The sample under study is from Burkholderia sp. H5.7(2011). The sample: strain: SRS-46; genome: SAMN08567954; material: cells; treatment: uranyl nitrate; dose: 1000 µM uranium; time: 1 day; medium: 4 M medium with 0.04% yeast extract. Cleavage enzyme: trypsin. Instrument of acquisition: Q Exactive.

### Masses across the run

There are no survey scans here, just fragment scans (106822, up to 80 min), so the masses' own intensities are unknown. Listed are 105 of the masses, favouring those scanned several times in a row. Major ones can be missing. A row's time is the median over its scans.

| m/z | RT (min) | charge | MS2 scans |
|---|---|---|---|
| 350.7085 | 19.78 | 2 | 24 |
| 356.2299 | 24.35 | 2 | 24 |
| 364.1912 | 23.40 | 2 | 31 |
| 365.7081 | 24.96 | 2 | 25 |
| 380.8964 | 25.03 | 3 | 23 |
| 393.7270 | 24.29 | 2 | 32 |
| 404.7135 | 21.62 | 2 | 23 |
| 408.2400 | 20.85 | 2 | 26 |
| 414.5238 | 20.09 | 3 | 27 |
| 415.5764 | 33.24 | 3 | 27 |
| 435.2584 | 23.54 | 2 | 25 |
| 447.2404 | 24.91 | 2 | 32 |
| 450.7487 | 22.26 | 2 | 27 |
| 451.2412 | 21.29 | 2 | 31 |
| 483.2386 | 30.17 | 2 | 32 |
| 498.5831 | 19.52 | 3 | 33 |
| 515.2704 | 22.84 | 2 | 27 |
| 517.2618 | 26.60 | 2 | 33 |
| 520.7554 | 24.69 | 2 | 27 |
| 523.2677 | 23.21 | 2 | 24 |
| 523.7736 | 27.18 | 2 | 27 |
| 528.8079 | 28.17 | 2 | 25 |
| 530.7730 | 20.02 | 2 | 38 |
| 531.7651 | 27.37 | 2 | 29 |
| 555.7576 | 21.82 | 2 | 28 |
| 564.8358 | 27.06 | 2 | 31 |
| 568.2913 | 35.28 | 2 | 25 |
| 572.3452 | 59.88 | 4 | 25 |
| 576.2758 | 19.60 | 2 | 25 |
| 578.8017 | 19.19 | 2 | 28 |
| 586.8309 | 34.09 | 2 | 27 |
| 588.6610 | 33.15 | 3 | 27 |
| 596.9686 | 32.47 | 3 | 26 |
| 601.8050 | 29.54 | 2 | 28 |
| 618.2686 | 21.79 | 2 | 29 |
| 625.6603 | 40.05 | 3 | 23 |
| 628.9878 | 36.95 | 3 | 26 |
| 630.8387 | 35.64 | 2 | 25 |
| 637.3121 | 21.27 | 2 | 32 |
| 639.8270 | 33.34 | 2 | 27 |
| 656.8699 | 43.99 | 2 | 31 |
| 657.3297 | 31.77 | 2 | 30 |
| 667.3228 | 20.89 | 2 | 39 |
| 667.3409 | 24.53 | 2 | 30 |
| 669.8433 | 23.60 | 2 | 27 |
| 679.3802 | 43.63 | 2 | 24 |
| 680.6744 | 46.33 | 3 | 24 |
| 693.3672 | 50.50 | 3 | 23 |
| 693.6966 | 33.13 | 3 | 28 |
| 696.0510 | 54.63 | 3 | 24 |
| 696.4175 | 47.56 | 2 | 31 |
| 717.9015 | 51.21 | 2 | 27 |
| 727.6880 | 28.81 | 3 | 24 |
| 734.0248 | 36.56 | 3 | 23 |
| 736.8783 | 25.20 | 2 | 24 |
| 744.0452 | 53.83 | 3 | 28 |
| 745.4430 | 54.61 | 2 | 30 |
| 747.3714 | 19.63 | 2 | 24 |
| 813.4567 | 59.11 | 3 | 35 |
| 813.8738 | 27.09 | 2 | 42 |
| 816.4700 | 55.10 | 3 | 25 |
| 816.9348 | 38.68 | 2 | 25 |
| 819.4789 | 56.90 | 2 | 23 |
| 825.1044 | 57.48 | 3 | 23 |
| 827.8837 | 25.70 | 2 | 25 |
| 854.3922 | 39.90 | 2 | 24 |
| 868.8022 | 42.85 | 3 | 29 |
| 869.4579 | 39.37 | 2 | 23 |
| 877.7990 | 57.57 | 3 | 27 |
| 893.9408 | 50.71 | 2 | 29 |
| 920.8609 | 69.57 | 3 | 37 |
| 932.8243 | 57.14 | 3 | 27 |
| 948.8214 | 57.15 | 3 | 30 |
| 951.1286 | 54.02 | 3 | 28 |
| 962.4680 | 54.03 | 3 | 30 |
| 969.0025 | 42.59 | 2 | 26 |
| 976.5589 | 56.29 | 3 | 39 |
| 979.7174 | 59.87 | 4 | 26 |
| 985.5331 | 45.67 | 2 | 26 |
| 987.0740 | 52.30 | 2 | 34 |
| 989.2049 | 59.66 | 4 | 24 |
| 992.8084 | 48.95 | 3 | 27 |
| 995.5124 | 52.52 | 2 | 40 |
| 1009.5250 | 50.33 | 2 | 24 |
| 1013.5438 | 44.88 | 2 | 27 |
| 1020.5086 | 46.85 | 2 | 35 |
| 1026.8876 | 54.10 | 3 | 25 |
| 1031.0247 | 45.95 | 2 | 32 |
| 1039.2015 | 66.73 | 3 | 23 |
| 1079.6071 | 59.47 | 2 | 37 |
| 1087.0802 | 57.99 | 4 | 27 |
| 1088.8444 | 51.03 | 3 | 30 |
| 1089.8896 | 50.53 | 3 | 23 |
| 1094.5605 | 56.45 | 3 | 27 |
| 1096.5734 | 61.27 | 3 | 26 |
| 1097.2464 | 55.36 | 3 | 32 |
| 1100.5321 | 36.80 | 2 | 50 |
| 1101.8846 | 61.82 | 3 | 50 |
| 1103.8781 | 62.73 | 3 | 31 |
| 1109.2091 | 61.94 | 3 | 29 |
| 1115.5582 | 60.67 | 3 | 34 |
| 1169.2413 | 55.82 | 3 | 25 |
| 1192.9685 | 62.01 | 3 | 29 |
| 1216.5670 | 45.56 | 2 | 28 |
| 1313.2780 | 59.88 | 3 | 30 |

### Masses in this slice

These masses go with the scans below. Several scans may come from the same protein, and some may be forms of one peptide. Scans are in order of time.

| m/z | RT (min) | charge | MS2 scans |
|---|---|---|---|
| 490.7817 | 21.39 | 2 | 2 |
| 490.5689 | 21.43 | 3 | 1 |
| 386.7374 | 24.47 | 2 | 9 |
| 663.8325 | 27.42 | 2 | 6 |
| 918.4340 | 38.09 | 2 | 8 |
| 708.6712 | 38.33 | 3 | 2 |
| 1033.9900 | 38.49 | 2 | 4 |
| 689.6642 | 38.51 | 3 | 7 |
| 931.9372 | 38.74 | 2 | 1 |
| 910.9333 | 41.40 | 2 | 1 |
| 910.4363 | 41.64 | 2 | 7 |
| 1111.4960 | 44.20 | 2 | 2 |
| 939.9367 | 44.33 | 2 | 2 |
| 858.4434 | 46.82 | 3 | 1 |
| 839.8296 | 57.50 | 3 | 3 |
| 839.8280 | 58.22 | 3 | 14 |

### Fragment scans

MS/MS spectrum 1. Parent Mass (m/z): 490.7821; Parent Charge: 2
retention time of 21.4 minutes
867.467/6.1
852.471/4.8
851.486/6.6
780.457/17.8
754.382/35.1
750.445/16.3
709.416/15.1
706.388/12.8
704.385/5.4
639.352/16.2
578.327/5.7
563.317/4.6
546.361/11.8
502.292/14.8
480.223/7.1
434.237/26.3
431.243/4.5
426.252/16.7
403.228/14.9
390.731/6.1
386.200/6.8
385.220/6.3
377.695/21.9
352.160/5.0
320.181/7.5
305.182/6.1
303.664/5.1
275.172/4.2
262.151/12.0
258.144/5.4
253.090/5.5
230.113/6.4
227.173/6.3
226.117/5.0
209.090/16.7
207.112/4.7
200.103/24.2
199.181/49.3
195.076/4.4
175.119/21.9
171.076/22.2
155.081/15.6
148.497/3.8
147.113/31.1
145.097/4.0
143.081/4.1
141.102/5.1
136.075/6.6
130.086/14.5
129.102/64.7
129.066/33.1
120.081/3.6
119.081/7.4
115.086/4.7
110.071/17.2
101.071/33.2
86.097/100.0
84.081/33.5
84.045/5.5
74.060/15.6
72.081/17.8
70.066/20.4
Sequences that fit:
1. LLDHVQQK 0.99
Peak assignments:
147.113	y1
275.172	y2
403.228	y3
502.292	y4
639.352	y5
320.181	y5^2
754.382	y6
377.695	y6^2
867.467	y7
434.237	y7^2
227.173	b2
578.327	b5
706.388	b6
129.102	y1-18
130.086	y1-17
258.144	y2-17
385.220	y3-18
386.200	y3-17
199.181	a2
253.090	internal DH
352.160	internal DHV
72.081	imm. V
84.045	imm. Q-17
84.081	imm. K-17
86.097	imm. L/I
101.071	imm. Q
110.071	imm. H

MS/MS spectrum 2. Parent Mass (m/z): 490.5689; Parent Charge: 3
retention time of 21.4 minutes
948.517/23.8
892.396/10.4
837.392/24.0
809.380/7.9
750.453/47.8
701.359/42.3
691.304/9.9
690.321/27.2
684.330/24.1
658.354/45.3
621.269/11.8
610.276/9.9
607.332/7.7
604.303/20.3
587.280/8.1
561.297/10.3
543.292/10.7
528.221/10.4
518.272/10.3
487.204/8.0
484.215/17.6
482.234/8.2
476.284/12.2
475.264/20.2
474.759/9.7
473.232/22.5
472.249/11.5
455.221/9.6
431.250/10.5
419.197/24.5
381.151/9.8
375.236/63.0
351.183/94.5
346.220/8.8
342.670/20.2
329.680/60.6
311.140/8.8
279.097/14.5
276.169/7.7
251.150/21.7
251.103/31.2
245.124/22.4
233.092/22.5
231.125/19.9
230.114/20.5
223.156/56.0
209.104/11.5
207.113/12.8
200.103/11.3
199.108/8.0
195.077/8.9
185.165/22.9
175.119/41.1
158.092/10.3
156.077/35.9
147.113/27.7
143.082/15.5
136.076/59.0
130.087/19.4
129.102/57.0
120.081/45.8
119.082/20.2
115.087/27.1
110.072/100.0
Sequences that fit:
1. HIGAAQAEAHAEGAH 0.90
Peak assignments:
156.077	y1
484.215	y5
621.269	y6
311.140	y6^2
892.396	y9
610.276	y13^2
251.150	b2
209.104	y2-18
223.156	a2
110.072	imm. H

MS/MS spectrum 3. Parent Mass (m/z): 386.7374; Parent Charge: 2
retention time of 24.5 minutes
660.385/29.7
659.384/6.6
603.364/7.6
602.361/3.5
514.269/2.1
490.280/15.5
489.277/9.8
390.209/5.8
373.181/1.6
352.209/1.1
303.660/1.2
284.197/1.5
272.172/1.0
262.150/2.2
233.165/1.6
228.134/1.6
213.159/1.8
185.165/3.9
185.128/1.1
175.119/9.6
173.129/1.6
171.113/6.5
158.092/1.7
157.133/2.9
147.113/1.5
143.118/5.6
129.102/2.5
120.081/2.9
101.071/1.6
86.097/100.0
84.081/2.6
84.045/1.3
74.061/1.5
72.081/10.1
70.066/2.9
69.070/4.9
Sequences that fit:
1. IGIVQSR 0.98
Peak assignments:
175.119	y1
262.150	y2
390.209	y3
489.277	y4
602.361	y5
659.384	y6
171.113	b2
284.197	b3
158.092	y1-17
373.181	y3-17
143.118	a2
185.165	internal IV-28
213.159	internal IV
228.134	internal VQ
72.081	imm. V
84.045	imm. Q-17
86.097	imm. L/I
101.071	imm. Q

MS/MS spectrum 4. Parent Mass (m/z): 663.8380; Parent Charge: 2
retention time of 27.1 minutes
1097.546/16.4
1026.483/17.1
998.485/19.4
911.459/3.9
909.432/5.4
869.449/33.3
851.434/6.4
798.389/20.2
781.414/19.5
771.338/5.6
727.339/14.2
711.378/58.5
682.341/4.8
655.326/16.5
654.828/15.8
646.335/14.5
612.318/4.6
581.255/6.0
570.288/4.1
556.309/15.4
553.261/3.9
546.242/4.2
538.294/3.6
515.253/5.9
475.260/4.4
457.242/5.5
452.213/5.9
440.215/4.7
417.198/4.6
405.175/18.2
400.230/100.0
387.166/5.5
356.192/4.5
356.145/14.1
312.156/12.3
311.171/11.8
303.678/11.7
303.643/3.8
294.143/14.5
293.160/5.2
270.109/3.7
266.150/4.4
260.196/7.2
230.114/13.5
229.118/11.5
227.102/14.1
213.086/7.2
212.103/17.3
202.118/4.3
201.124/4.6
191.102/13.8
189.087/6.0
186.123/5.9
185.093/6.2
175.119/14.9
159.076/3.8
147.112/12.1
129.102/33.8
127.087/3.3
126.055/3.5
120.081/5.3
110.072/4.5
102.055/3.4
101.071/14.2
Sequences that fit:
1. QTVEGTPVDPAGR 0.99
Peak assignments:
175.119	y1
400.230	y4
711.378	y7
356.192	y7^2
869.449	y9
998.485	y10
1097.546	y11
230.114	b2
515.253	b5
851.434	y9-18
212.103	b2-18
213.086	b2-17
311.171	b3-18
312.156	b3-17
440.215	b4-18
909.432	b9-18
101.071	a1
202.118	a2
654.828	precursor-18^2
655.326	precursor-17^2
159.076	internal GT
201.124	internal TV
229.118	internal VE
102.055	imm. E

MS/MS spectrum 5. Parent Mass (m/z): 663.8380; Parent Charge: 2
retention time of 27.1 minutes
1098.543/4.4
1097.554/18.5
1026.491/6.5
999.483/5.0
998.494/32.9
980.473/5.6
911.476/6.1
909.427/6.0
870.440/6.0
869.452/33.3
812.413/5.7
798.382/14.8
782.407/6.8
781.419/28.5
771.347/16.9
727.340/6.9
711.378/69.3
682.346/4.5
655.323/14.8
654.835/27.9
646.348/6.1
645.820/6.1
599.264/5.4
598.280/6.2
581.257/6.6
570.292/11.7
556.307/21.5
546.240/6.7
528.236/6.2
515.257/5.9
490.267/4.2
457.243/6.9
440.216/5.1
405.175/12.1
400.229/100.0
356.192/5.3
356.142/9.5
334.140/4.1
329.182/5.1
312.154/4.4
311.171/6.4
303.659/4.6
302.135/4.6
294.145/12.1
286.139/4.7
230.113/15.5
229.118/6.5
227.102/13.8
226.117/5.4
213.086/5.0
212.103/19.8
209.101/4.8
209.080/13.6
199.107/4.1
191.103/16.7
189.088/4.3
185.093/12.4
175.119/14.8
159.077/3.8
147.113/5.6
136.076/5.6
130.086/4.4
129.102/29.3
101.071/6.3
Same precursor as scan 4 and at about the same time. Shared peaks include scan 4's b2, y1, y4, y7, y7^2, y9, y10 and y11.
Sequences that fit:
1. QTVEGTPVDPAGR 0.99
Peak assignments:
175.119	y1
400.229	y4
515.257	y5
711.378	y7
356.192	y7^2
869.452	y9
998.494	y10
1097.554	y11
230.113	b2
329.182	b3
812.413	b8
980.473	y10-18
212.103	b2-18
213.086	b2-17
311.171	b3-18
312.154	b3-17
440.216	b4-18
598.280	b6-18
599.264	b6-17
909.427	b9-18
101.071	a1
654.835	precursor-18^2
655.323	precursor-17^2
159.077	internal GT
199.107	internal TP
226.117	internal PAG
229.118	internal VE
286.139	internal VEG
Probable second peptide in the scan: VGDGKVPGAPEETA (2+, m/z 663.83): y2 191.103, b5 457.243, y5 546.240, b6 556.307, y8 771.347, b9 781.419

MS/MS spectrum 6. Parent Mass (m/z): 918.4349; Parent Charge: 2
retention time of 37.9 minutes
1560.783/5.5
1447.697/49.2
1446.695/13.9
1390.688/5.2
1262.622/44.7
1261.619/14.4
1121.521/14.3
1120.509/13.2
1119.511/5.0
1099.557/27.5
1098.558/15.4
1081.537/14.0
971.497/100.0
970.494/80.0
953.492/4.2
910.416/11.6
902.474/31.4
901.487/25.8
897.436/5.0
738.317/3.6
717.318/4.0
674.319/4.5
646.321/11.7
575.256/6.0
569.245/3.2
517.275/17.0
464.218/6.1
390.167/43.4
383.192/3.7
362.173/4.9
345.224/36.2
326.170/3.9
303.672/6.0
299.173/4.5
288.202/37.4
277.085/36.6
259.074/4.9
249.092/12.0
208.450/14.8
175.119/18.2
Sequences that fit:
1. M[+15.9949]EIGQYQPNLEGDGLR 0.99
Peak assignments:
175.119	y1
288.202	y2
345.224	y3
517.275	y5
646.321	y6
970.494	y9
1098.558	y10
1261.619	y11
1446.695	y13
277.085	b2
390.167	b3
575.256	b5
738.317	b6
1081.537	y10-17
259.074	b2-18
326.170	b3-64
383.192	b4-64
674.319	b6-64
249.092	a2
362.173	a3
299.173	internal IGQ

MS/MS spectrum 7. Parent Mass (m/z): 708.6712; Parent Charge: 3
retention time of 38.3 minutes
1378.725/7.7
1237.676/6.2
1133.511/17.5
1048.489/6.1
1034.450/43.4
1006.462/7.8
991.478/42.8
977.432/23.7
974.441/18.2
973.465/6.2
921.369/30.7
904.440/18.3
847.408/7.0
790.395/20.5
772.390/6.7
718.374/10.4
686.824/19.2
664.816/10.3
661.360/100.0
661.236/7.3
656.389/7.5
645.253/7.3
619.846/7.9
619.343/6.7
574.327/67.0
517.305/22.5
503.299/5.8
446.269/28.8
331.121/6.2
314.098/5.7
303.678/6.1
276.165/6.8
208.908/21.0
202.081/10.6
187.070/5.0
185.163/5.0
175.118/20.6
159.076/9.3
Sequences that fit:
1. GETYH[+57.0215]FELVSNESGAGITR 0.60
2. [+57.0215]-GETYHFELVSNESGAGITR 0.05
3. GETYHFE[+57.0215]LVSNESGAGITR 0.05
4. other 0.30
Peak assignments for the first candidate:
175.118	y1
276.165	y2
446.269	y4
517.305	y5
574.327	y6
661.360	y7
790.395	y8
904.440	y9
991.478	y10
187.070	b2
645.253	b5
921.369	b7
1034.450	b8
1133.511	b9
772.390	y8-18
973.465	y10-18
974.441	y10-17
159.076	a2
1006.462	a8
202.081	internal SN
331.121	internal SNE

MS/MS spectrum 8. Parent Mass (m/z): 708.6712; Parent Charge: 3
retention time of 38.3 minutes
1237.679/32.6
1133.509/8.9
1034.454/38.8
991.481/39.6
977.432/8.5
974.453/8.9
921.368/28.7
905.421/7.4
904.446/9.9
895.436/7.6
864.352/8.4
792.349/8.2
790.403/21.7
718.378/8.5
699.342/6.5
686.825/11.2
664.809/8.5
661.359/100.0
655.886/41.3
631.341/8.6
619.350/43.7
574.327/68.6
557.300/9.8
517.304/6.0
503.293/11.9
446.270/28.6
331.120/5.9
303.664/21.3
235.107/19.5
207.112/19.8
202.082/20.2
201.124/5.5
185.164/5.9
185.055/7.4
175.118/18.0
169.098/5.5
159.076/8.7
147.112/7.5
Sequences that fit:
1. GETYH[+57.0215]FELVSNESGAGITR 0.25
2. [+57.0215]-GETYHFELVSNESGAGITR 0.20
3. GE[+57.0215]TYHFELVSNESGAGITR 0.15
4. GETYHFE[+57.0215]LVSNESGAGITR 0.15
5. other 0.25
Peak assignments for the first candidate:
175.118	y1
446.270	y4
517.304	y5
574.327	y6
661.359	y7
790.403	y8
904.446	y9
991.481	y10
921.368	b7
1034.454	b8
1133.509	b9
557.300	y6-17
974.453	y10-17
159.076	a2
202.082	internal SN
331.120	internal SNE

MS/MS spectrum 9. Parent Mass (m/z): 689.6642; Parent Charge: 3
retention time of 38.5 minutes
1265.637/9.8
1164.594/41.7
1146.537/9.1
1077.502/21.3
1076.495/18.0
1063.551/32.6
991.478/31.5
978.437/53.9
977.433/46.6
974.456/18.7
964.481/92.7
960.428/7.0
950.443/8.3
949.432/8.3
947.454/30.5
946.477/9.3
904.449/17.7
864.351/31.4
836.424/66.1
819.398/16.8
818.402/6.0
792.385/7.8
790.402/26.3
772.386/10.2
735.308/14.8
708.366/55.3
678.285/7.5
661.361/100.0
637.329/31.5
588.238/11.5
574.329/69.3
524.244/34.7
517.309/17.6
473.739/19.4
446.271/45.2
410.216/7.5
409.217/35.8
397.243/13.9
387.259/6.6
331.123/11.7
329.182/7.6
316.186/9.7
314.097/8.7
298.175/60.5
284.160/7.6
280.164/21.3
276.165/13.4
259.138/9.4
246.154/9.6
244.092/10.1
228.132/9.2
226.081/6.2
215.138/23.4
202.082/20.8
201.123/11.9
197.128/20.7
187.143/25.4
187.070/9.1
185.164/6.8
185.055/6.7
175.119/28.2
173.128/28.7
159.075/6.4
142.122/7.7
Sequences that fit:
1. GETYHFELVSNESGAGITR 0.99
Peak assignments:
175.119	y1
276.165	y2
446.271	y4
517.309	y5
574.329	y6
661.361	y7
790.402	y8
904.449	y9
991.478	y10
187.070	b2
588.238	b5
735.308	b6
864.351	b7
977.433	b8
1076.495	b9
259.138	y2-17
772.386	y8-18
974.456	y10-17
159.075	a2
331.123	internal SNE
978.437	b8+i
1077.502	b9+i
Probable second peptide in the scan: ITTVQQAIDYAR (2+, m/z 689.87): b2 215.138, y2 246.154, b3 316.186, y3 409.217, y4 524.244, y5 637.329, y6 708.366, y7 836.424, y8 964.481, y9 1063.551, y10 1164.594, y11 1265.637

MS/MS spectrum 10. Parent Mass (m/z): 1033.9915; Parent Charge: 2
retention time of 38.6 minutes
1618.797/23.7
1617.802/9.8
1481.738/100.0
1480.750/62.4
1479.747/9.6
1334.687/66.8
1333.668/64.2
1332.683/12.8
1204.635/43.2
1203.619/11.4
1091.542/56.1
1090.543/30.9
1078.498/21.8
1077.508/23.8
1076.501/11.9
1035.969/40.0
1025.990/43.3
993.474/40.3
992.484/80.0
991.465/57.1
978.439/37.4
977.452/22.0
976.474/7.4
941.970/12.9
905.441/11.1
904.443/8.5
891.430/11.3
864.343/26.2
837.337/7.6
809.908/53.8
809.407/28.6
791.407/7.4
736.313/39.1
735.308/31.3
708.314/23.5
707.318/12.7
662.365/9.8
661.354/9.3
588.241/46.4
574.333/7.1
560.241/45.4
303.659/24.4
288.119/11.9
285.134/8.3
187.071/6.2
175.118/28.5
Same neutral mass as scan 9, at another charge and at about the same time. Recurring here: that scan's b7, b8, b9, y1, y6, y7, y9 and y10.
Sequences that fit:
1. GETYHFELVSNESGAGITR 0.99
Peak assignments:
175.118	y1
574.333	y6
661.354	y7
904.443	y9
991.465	y10
1090.543	y11
1203.619	y12
1332.683	y13
1479.747	y14
187.071	b2
288.119	b3
588.241	b5
735.308	b6
864.343	b7
977.452	b8
1076.501	b9
560.241	a5
707.318	a6

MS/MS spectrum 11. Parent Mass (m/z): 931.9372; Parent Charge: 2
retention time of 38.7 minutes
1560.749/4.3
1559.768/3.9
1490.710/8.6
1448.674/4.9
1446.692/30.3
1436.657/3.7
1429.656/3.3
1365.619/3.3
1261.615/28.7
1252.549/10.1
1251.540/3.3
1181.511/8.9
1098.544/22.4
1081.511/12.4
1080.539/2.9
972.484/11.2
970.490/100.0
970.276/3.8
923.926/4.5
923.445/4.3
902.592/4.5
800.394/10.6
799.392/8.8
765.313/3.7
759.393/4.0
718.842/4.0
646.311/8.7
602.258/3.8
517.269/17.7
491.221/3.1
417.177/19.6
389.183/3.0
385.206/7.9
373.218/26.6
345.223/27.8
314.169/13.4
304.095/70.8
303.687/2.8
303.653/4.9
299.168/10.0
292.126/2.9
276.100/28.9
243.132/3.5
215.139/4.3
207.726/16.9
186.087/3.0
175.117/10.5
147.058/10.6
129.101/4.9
Compared with scan 6, the neutral mass is about 27.00 Da heavier. Shared peaks include scan 6's y1, y3, y5, y6, y9, y10, y11 and y13. Moved by the same mass: that scan's b2 to 304.095, b3 to 417.177, b5 to 602.258, b6 to 765.313.
Sequences that fit:
1. [+43.0058]-MEIGQYQPNLEGDGLR 0.85
2. other 0.15
Peak assignments:
175.117	y1
345.223	y3
517.269	y5
646.311	y6
759.393	y7
970.490	y9
1098.544	y10
1261.615	y11
1446.692	y13
1559.768	y14
304.095	b2
417.177	b3
602.258	b5
765.313	b6
1080.539	y10-18
1081.511	y10-17
1429.656	y13-17
147.058	a1
276.100	a2
389.183	a3
186.087	internal GQ
215.139	internal EI-28
243.132	internal EI
292.126	internal QY
299.168	internal IGQ

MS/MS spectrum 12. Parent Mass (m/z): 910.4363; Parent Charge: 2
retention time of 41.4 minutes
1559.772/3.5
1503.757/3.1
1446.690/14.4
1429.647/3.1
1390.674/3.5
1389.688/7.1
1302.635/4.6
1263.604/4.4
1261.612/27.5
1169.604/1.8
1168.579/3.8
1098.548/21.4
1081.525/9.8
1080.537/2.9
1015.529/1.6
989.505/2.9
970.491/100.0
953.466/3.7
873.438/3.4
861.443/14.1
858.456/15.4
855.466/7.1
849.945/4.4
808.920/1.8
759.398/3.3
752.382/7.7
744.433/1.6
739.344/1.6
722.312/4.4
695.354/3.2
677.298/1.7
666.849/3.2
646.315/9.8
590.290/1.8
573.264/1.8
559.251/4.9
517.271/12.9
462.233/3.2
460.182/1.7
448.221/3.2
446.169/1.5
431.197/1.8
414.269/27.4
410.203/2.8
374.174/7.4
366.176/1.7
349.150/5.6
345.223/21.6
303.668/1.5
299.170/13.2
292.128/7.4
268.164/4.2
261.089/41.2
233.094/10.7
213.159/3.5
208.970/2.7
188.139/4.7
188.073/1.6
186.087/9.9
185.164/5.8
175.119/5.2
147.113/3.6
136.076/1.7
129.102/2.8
Relative to scan 6, the neutral mass is about 16.00 Da lighter. Shared peaks include scan 6's y1, y3, y5, y6, y9, y10, y11 and y13. Moved by the same mass: that scan's b2 to 261.089, b3 to 374.174, b5 to 559.251, b6 to 722.312.
Sequences that fit:
1. MEIGQYQPNLEGDGLR 0.99
Peak assignments:
175.119	y1
345.223	y3
517.271	y5
646.315	y6
759.398	y7
873.438	y8
970.491	y9
1098.548	y10
1261.612	y11
1446.690	y13
1559.772	y14
261.089	b2
374.174	b3
431.197	b4
559.251	b5
722.312	b6
953.466	y9-17
1080.537	y10-18
1081.525	y10-17
233.094	a2
186.087	internal GQ
292.128	internal QY
299.170	internal IGQ
349.150	internal GQY
462.233	internal IGQY
136.076	imm. Y

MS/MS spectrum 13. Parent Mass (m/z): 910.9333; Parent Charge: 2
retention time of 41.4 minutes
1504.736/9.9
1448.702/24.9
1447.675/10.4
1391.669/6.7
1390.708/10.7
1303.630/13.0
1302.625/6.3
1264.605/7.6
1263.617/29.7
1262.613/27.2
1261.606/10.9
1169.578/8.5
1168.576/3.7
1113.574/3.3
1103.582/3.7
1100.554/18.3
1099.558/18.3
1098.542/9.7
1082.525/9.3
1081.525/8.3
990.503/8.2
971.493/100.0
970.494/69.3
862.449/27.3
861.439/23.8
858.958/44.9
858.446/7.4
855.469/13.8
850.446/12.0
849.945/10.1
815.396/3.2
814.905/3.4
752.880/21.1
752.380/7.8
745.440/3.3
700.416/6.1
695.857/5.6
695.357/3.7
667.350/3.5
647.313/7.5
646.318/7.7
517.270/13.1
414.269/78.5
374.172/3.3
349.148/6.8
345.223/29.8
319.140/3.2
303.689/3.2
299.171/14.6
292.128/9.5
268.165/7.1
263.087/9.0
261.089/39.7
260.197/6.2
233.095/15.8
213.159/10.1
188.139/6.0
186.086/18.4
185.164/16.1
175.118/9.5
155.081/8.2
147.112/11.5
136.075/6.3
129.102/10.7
Compared with scan 12, this peptide measures about 0.99 Da heavier. The peaks in common include scan 12's b3, y1, y3, y5, y6, y9, y10 and y11. Shifted by that mass: that scan's y13 to 1447.675.
Sequences that fit:
1. MEIGQ[+0.9840]YQPNLEGDGLR 0.85
2. MEIGQYQ[+0.9840]PNLEGDGLR 0.05
Peak assignments for the first candidate:
175.118	y1
345.223	y3
517.270	y5
646.318	y6
970.494	y9
1098.542	y10
1261.606	y11
1447.675	y13
261.089	b2
374.172	b3
1081.525	y10-17
233.095	a2
136.075	imm. Y
1082.525	y10-17+i

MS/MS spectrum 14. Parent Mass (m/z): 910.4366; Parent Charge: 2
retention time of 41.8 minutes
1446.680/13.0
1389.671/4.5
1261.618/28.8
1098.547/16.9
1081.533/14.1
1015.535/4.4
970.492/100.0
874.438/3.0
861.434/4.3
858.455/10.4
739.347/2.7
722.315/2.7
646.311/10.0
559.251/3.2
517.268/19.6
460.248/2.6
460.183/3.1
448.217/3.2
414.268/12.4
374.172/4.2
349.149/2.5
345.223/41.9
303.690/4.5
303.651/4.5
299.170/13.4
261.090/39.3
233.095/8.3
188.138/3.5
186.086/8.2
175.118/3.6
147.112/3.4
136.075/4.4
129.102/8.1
Same precursor as scan 12 and at about the same time. The peaks in common include that scan's y1, y3, y5, y6, y9, y10, y11 and y13.
Sequences that fit:
1. MEIGQYQPNLEGDGLR 0.99
Peak assignments:
175.118	y1
345.223	y3
460.248	y4
517.268	y5
646.311	y6
970.492	y9
1098.547	y10
1261.618	y11
1389.671	y12
1446.680	y13
261.090	b2
374.172	b3
559.251	b5
722.315	b6
1081.533	y10-17
233.095	a2
186.086	internal GQ
299.170	internal IGQ
349.149	internal GQY
136.075	imm. Y

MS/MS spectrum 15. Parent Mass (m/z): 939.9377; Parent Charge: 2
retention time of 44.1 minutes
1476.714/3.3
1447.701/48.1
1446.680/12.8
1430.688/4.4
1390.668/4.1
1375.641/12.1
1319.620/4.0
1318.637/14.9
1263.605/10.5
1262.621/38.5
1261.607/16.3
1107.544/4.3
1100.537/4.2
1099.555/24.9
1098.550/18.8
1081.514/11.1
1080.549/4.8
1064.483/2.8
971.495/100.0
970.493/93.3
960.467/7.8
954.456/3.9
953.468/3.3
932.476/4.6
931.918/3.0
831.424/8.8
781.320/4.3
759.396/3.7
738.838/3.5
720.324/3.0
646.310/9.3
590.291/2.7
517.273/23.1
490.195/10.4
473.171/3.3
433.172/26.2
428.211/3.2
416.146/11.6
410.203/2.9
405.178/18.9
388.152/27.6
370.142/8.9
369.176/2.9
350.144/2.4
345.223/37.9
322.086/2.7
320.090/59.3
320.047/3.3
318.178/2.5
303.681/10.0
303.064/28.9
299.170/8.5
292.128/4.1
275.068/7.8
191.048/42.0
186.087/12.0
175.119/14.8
Relative to scan 11, this peptide measures about 16.00 Da heavier. The peaks in common include that scan's y3, y5, y6, y7, y9, y10, y11 and y13. Moved by the same mass: that scan's b2 to 320.090, b3 to 433.172, b6 to 781.320.
Sequences that fit:
1. [+43.0058]-M[+15.9949]EIGQYQPNLEGDGLR 0.90
Peak assignments:
175.119	y1
345.223	y3
517.273	y5
646.310	y6
759.396	y7
970.493	y9
1098.550	y10
1261.607	y11
1446.680	y13
191.048	b1
320.090	b2
433.172	b3
490.195	b4
781.320	b6
953.468	y9-17
1080.549	y10-18
1081.514	y10-17
369.176	b3-64
405.178	a3
186.087	internal GQ
292.128	internal QY
299.170	internal IGQ
428.211	internal EIGQ
971.495	y9+i
1099.555	y10+i

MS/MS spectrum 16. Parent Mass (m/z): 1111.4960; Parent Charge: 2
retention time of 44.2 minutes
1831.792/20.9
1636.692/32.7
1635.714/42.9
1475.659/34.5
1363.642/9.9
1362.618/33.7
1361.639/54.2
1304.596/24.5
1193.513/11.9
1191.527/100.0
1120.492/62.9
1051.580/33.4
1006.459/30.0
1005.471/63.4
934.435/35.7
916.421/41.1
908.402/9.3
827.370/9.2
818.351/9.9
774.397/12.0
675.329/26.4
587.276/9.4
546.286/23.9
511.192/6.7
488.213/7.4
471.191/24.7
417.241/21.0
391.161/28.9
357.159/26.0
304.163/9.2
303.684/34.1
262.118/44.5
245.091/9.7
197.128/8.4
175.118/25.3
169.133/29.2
Sequences that fit:
1. FNEPVC[+57.0215]NGLADAC[+57.0215]VEELER 0.99
Peak assignments:
175.118	y1
304.163	y2
417.241	y3
546.286	y4
675.329	y5
774.397	y6
934.435	y7
1005.471	y8
1120.492	y9
1191.527	y10
1304.596	y11
1361.639	y12
1475.659	y13
1635.714	y14
818.351	y14^2
916.421	y16^2
262.118	b2
391.161	b3
488.213	b4
587.276	b5
245.091	b2-17
471.191	b4-17
169.133	internal PV-28
197.128	internal PV
357.159	internal PVC[+57.0215]

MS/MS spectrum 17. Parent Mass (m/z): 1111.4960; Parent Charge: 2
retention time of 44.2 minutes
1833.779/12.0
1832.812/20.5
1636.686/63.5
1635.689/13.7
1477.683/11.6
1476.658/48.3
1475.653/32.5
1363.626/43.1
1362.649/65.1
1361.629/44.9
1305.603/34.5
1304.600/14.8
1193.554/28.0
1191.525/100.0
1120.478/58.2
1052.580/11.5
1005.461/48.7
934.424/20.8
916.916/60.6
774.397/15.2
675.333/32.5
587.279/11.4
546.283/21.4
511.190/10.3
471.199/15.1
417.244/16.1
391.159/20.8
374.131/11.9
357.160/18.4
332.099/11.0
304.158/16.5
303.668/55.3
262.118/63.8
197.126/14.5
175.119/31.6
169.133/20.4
Same precursor as scan 16 and at about the same time. Shared peaks include that scan's y7, y8, y9, y10, y11, y12, y13 and y14.
Sequences that fit:
1. FNEPVC[+57.0215]NGLADAC[+57.0215]VEELER 0.99
Peak assignments:
175.119	y1
304.158	y2
417.244	y3
546.283	y4
675.333	y5
774.397	y6
934.424	y7
1005.461	y8
1120.478	y9
1191.525	y10
1304.600	y11
1361.629	y12
1475.653	y13
1635.689	y14
262.118	b2
391.159	b3
587.279	b5
374.131	b3-17
169.133	internal PV-28
197.126	internal PV
332.099	internal C[+57.0215]NG
357.160	internal PVC[+57.0215]
471.199	internal PVC[+57.0215]N
1476.658	y13+i

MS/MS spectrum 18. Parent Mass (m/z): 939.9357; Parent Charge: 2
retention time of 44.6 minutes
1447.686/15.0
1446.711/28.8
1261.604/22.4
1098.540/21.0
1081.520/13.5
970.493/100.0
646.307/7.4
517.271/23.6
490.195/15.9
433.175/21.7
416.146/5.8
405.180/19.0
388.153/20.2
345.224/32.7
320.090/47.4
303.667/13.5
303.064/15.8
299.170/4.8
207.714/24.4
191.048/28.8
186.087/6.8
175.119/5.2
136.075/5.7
Same precursor as scan 15 and at about the same time. Shared peaks include that scan's y1, y3, y5, y6, y9, y10, y11 and y13.
Sequences that fit:
1. [+43.0058]-M[+15.9949]EIGQYQPNLEGDGLR 0.90
Peak assignments:
175.119	y1
345.224	y3
517.271	y5
646.307	y6
970.493	y9
1098.540	y10
1261.604	y11
1446.711	y13
191.048	b1
320.090	b2
433.175	b3
490.195	b4
1081.520	y10-17
405.180	a3
186.087	internal GQ
299.170	internal IGQ
136.075	imm. Y

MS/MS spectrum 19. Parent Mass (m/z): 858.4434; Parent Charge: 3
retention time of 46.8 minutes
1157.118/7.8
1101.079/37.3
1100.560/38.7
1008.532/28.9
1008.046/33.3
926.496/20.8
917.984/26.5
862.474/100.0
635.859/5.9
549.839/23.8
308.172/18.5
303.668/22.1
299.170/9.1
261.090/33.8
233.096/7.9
Sequences that fit:
1. MEIGQYQPNLEGDGLRIGIVQSR 0.90
Peak assignments:
549.839	y10^2
635.859	y12^2
862.474	y16^2
926.496	y17^2
1008.046	y18^2
1100.560	y20^2
1157.118	y21^2
261.090	b2
917.984	y17-17^2
233.096	a2
299.170	internal IGQ

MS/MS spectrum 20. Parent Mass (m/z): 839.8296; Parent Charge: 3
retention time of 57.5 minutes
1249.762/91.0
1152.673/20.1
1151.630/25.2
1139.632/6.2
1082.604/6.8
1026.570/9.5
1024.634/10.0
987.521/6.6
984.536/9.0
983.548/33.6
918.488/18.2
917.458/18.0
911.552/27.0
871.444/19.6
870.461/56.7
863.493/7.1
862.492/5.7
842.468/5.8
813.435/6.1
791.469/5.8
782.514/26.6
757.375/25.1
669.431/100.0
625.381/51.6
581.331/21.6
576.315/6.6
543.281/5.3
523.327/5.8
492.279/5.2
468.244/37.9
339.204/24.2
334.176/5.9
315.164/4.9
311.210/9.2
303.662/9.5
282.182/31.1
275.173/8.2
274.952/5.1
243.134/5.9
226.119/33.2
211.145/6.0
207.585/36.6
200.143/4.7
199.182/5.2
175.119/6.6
Sequences that fit:
1. LGVSGEDVLLVSVPGALEIPLALQK 0.90
Peak assignments:
275.173	y2
669.431	y6
782.514	y7
911.552	y8
1024.634	y9
1249.762	y12
625.381	y12^2
543.281	b6
757.375	b8
870.461	b9
983.548	b10
1082.604	b11
339.204	b4-18
1151.630	b12-18
842.468	a9
211.145	internal IP
226.119	internal PGA
243.134	internal LE
282.182	internal PLA
468.244	internal PGALE
523.327	internal PLALQ
581.331	internal PGALEI

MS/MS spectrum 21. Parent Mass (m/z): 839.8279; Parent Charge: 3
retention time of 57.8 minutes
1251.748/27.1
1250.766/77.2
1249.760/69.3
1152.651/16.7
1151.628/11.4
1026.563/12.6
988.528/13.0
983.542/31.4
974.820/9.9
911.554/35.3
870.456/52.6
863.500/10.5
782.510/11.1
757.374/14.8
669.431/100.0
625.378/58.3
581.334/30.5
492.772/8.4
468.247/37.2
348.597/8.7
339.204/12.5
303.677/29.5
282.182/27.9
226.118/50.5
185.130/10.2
Same precursor as scan 20 and at about the same time. Shared peaks include that scan's b8, b9, b10, y6, y7, y8, y12 and y12^2.
Sequences that fit:
1. LGVSGEDVLLVSVPGALEIPLALQK 0.90
Peak assignments:
669.431	y6
782.510	y7
911.554	y8
1249.760	y12
625.378	y12^2
757.374	b8
870.456	b9
983.542	b10
339.204	b4-18
1151.628	b12-18
185.130	internal AL
226.118	internal PGA
282.182	internal PLA
468.247	internal PGALE
581.334	internal PGALEI
1250.766	y12+i

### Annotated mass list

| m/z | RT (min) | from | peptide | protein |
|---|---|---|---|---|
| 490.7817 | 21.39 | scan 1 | LLDHVQQK | DEAD-box ATP-dependent RNA helicase RhpA (A0AAQ0JHQ4) |
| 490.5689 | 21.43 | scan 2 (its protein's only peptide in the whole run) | HIGAAQAEAHAEGAH | Phosphonopyruvate decarboxylase (A0A119UXP1) (rests on one peptide) |
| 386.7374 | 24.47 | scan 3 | IGIVQSR | ribH |
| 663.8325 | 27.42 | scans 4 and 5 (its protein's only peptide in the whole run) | QTVEGTPVDPAGR | UPF0434 protein CO711_05045 (A0A095FGK1) (rests on one peptide) |
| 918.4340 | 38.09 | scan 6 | M[+15.9949]EIGQYQPNLEGDGLR | ribH |
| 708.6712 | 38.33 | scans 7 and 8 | GETYH[+57.0215]FELVSNESGAGITR (uncertain) | ribH, if the peptide is right |
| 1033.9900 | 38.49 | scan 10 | GETYHFELVSNESGAGITR | ribH |
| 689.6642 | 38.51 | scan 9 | GETYHFELVSNESGAGITR | ribH |
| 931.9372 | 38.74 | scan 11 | [+43.0058]-MEIGQYQPNLEGDGLR | ribH |
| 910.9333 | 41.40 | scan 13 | MEIGQ[+0.9840]YQPNLEGDGLR (site uncertain) | ribH |
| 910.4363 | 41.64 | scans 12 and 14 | MEIGQYQPNLEGDGLR | ribH |
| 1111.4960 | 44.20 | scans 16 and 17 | FNEPVC[+57.0215]NGLADAC[+57.0215]VEELER | ribH |
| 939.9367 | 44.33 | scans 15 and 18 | [+43.0058]-M[+15.9949]EIGQYQPNLEGDGLR | ribH |
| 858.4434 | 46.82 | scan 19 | MEIGQYQPNLEGDGLRIGIVQSR | ribH |
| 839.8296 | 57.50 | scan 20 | LGVSGEDVLLVSVPGALEIPLALQK | ribH |
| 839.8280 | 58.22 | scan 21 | LGVSGEDVLLVSVPGALEIPLALQK | ribH |

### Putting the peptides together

- Scans 3, 6, 9, 10, 11, 12, 13, 14, 15, 16, 17, 18, 19, 20 and 21: 6 peptides of 6,7-dimethyl-8-ribityllumazine synthase (ribH, A0A105PJ05, Burkholderia ubonensis). These scans cover residues 1-67 and 86-104 of its 171 residues. Scans 7 and 8 may belong here too.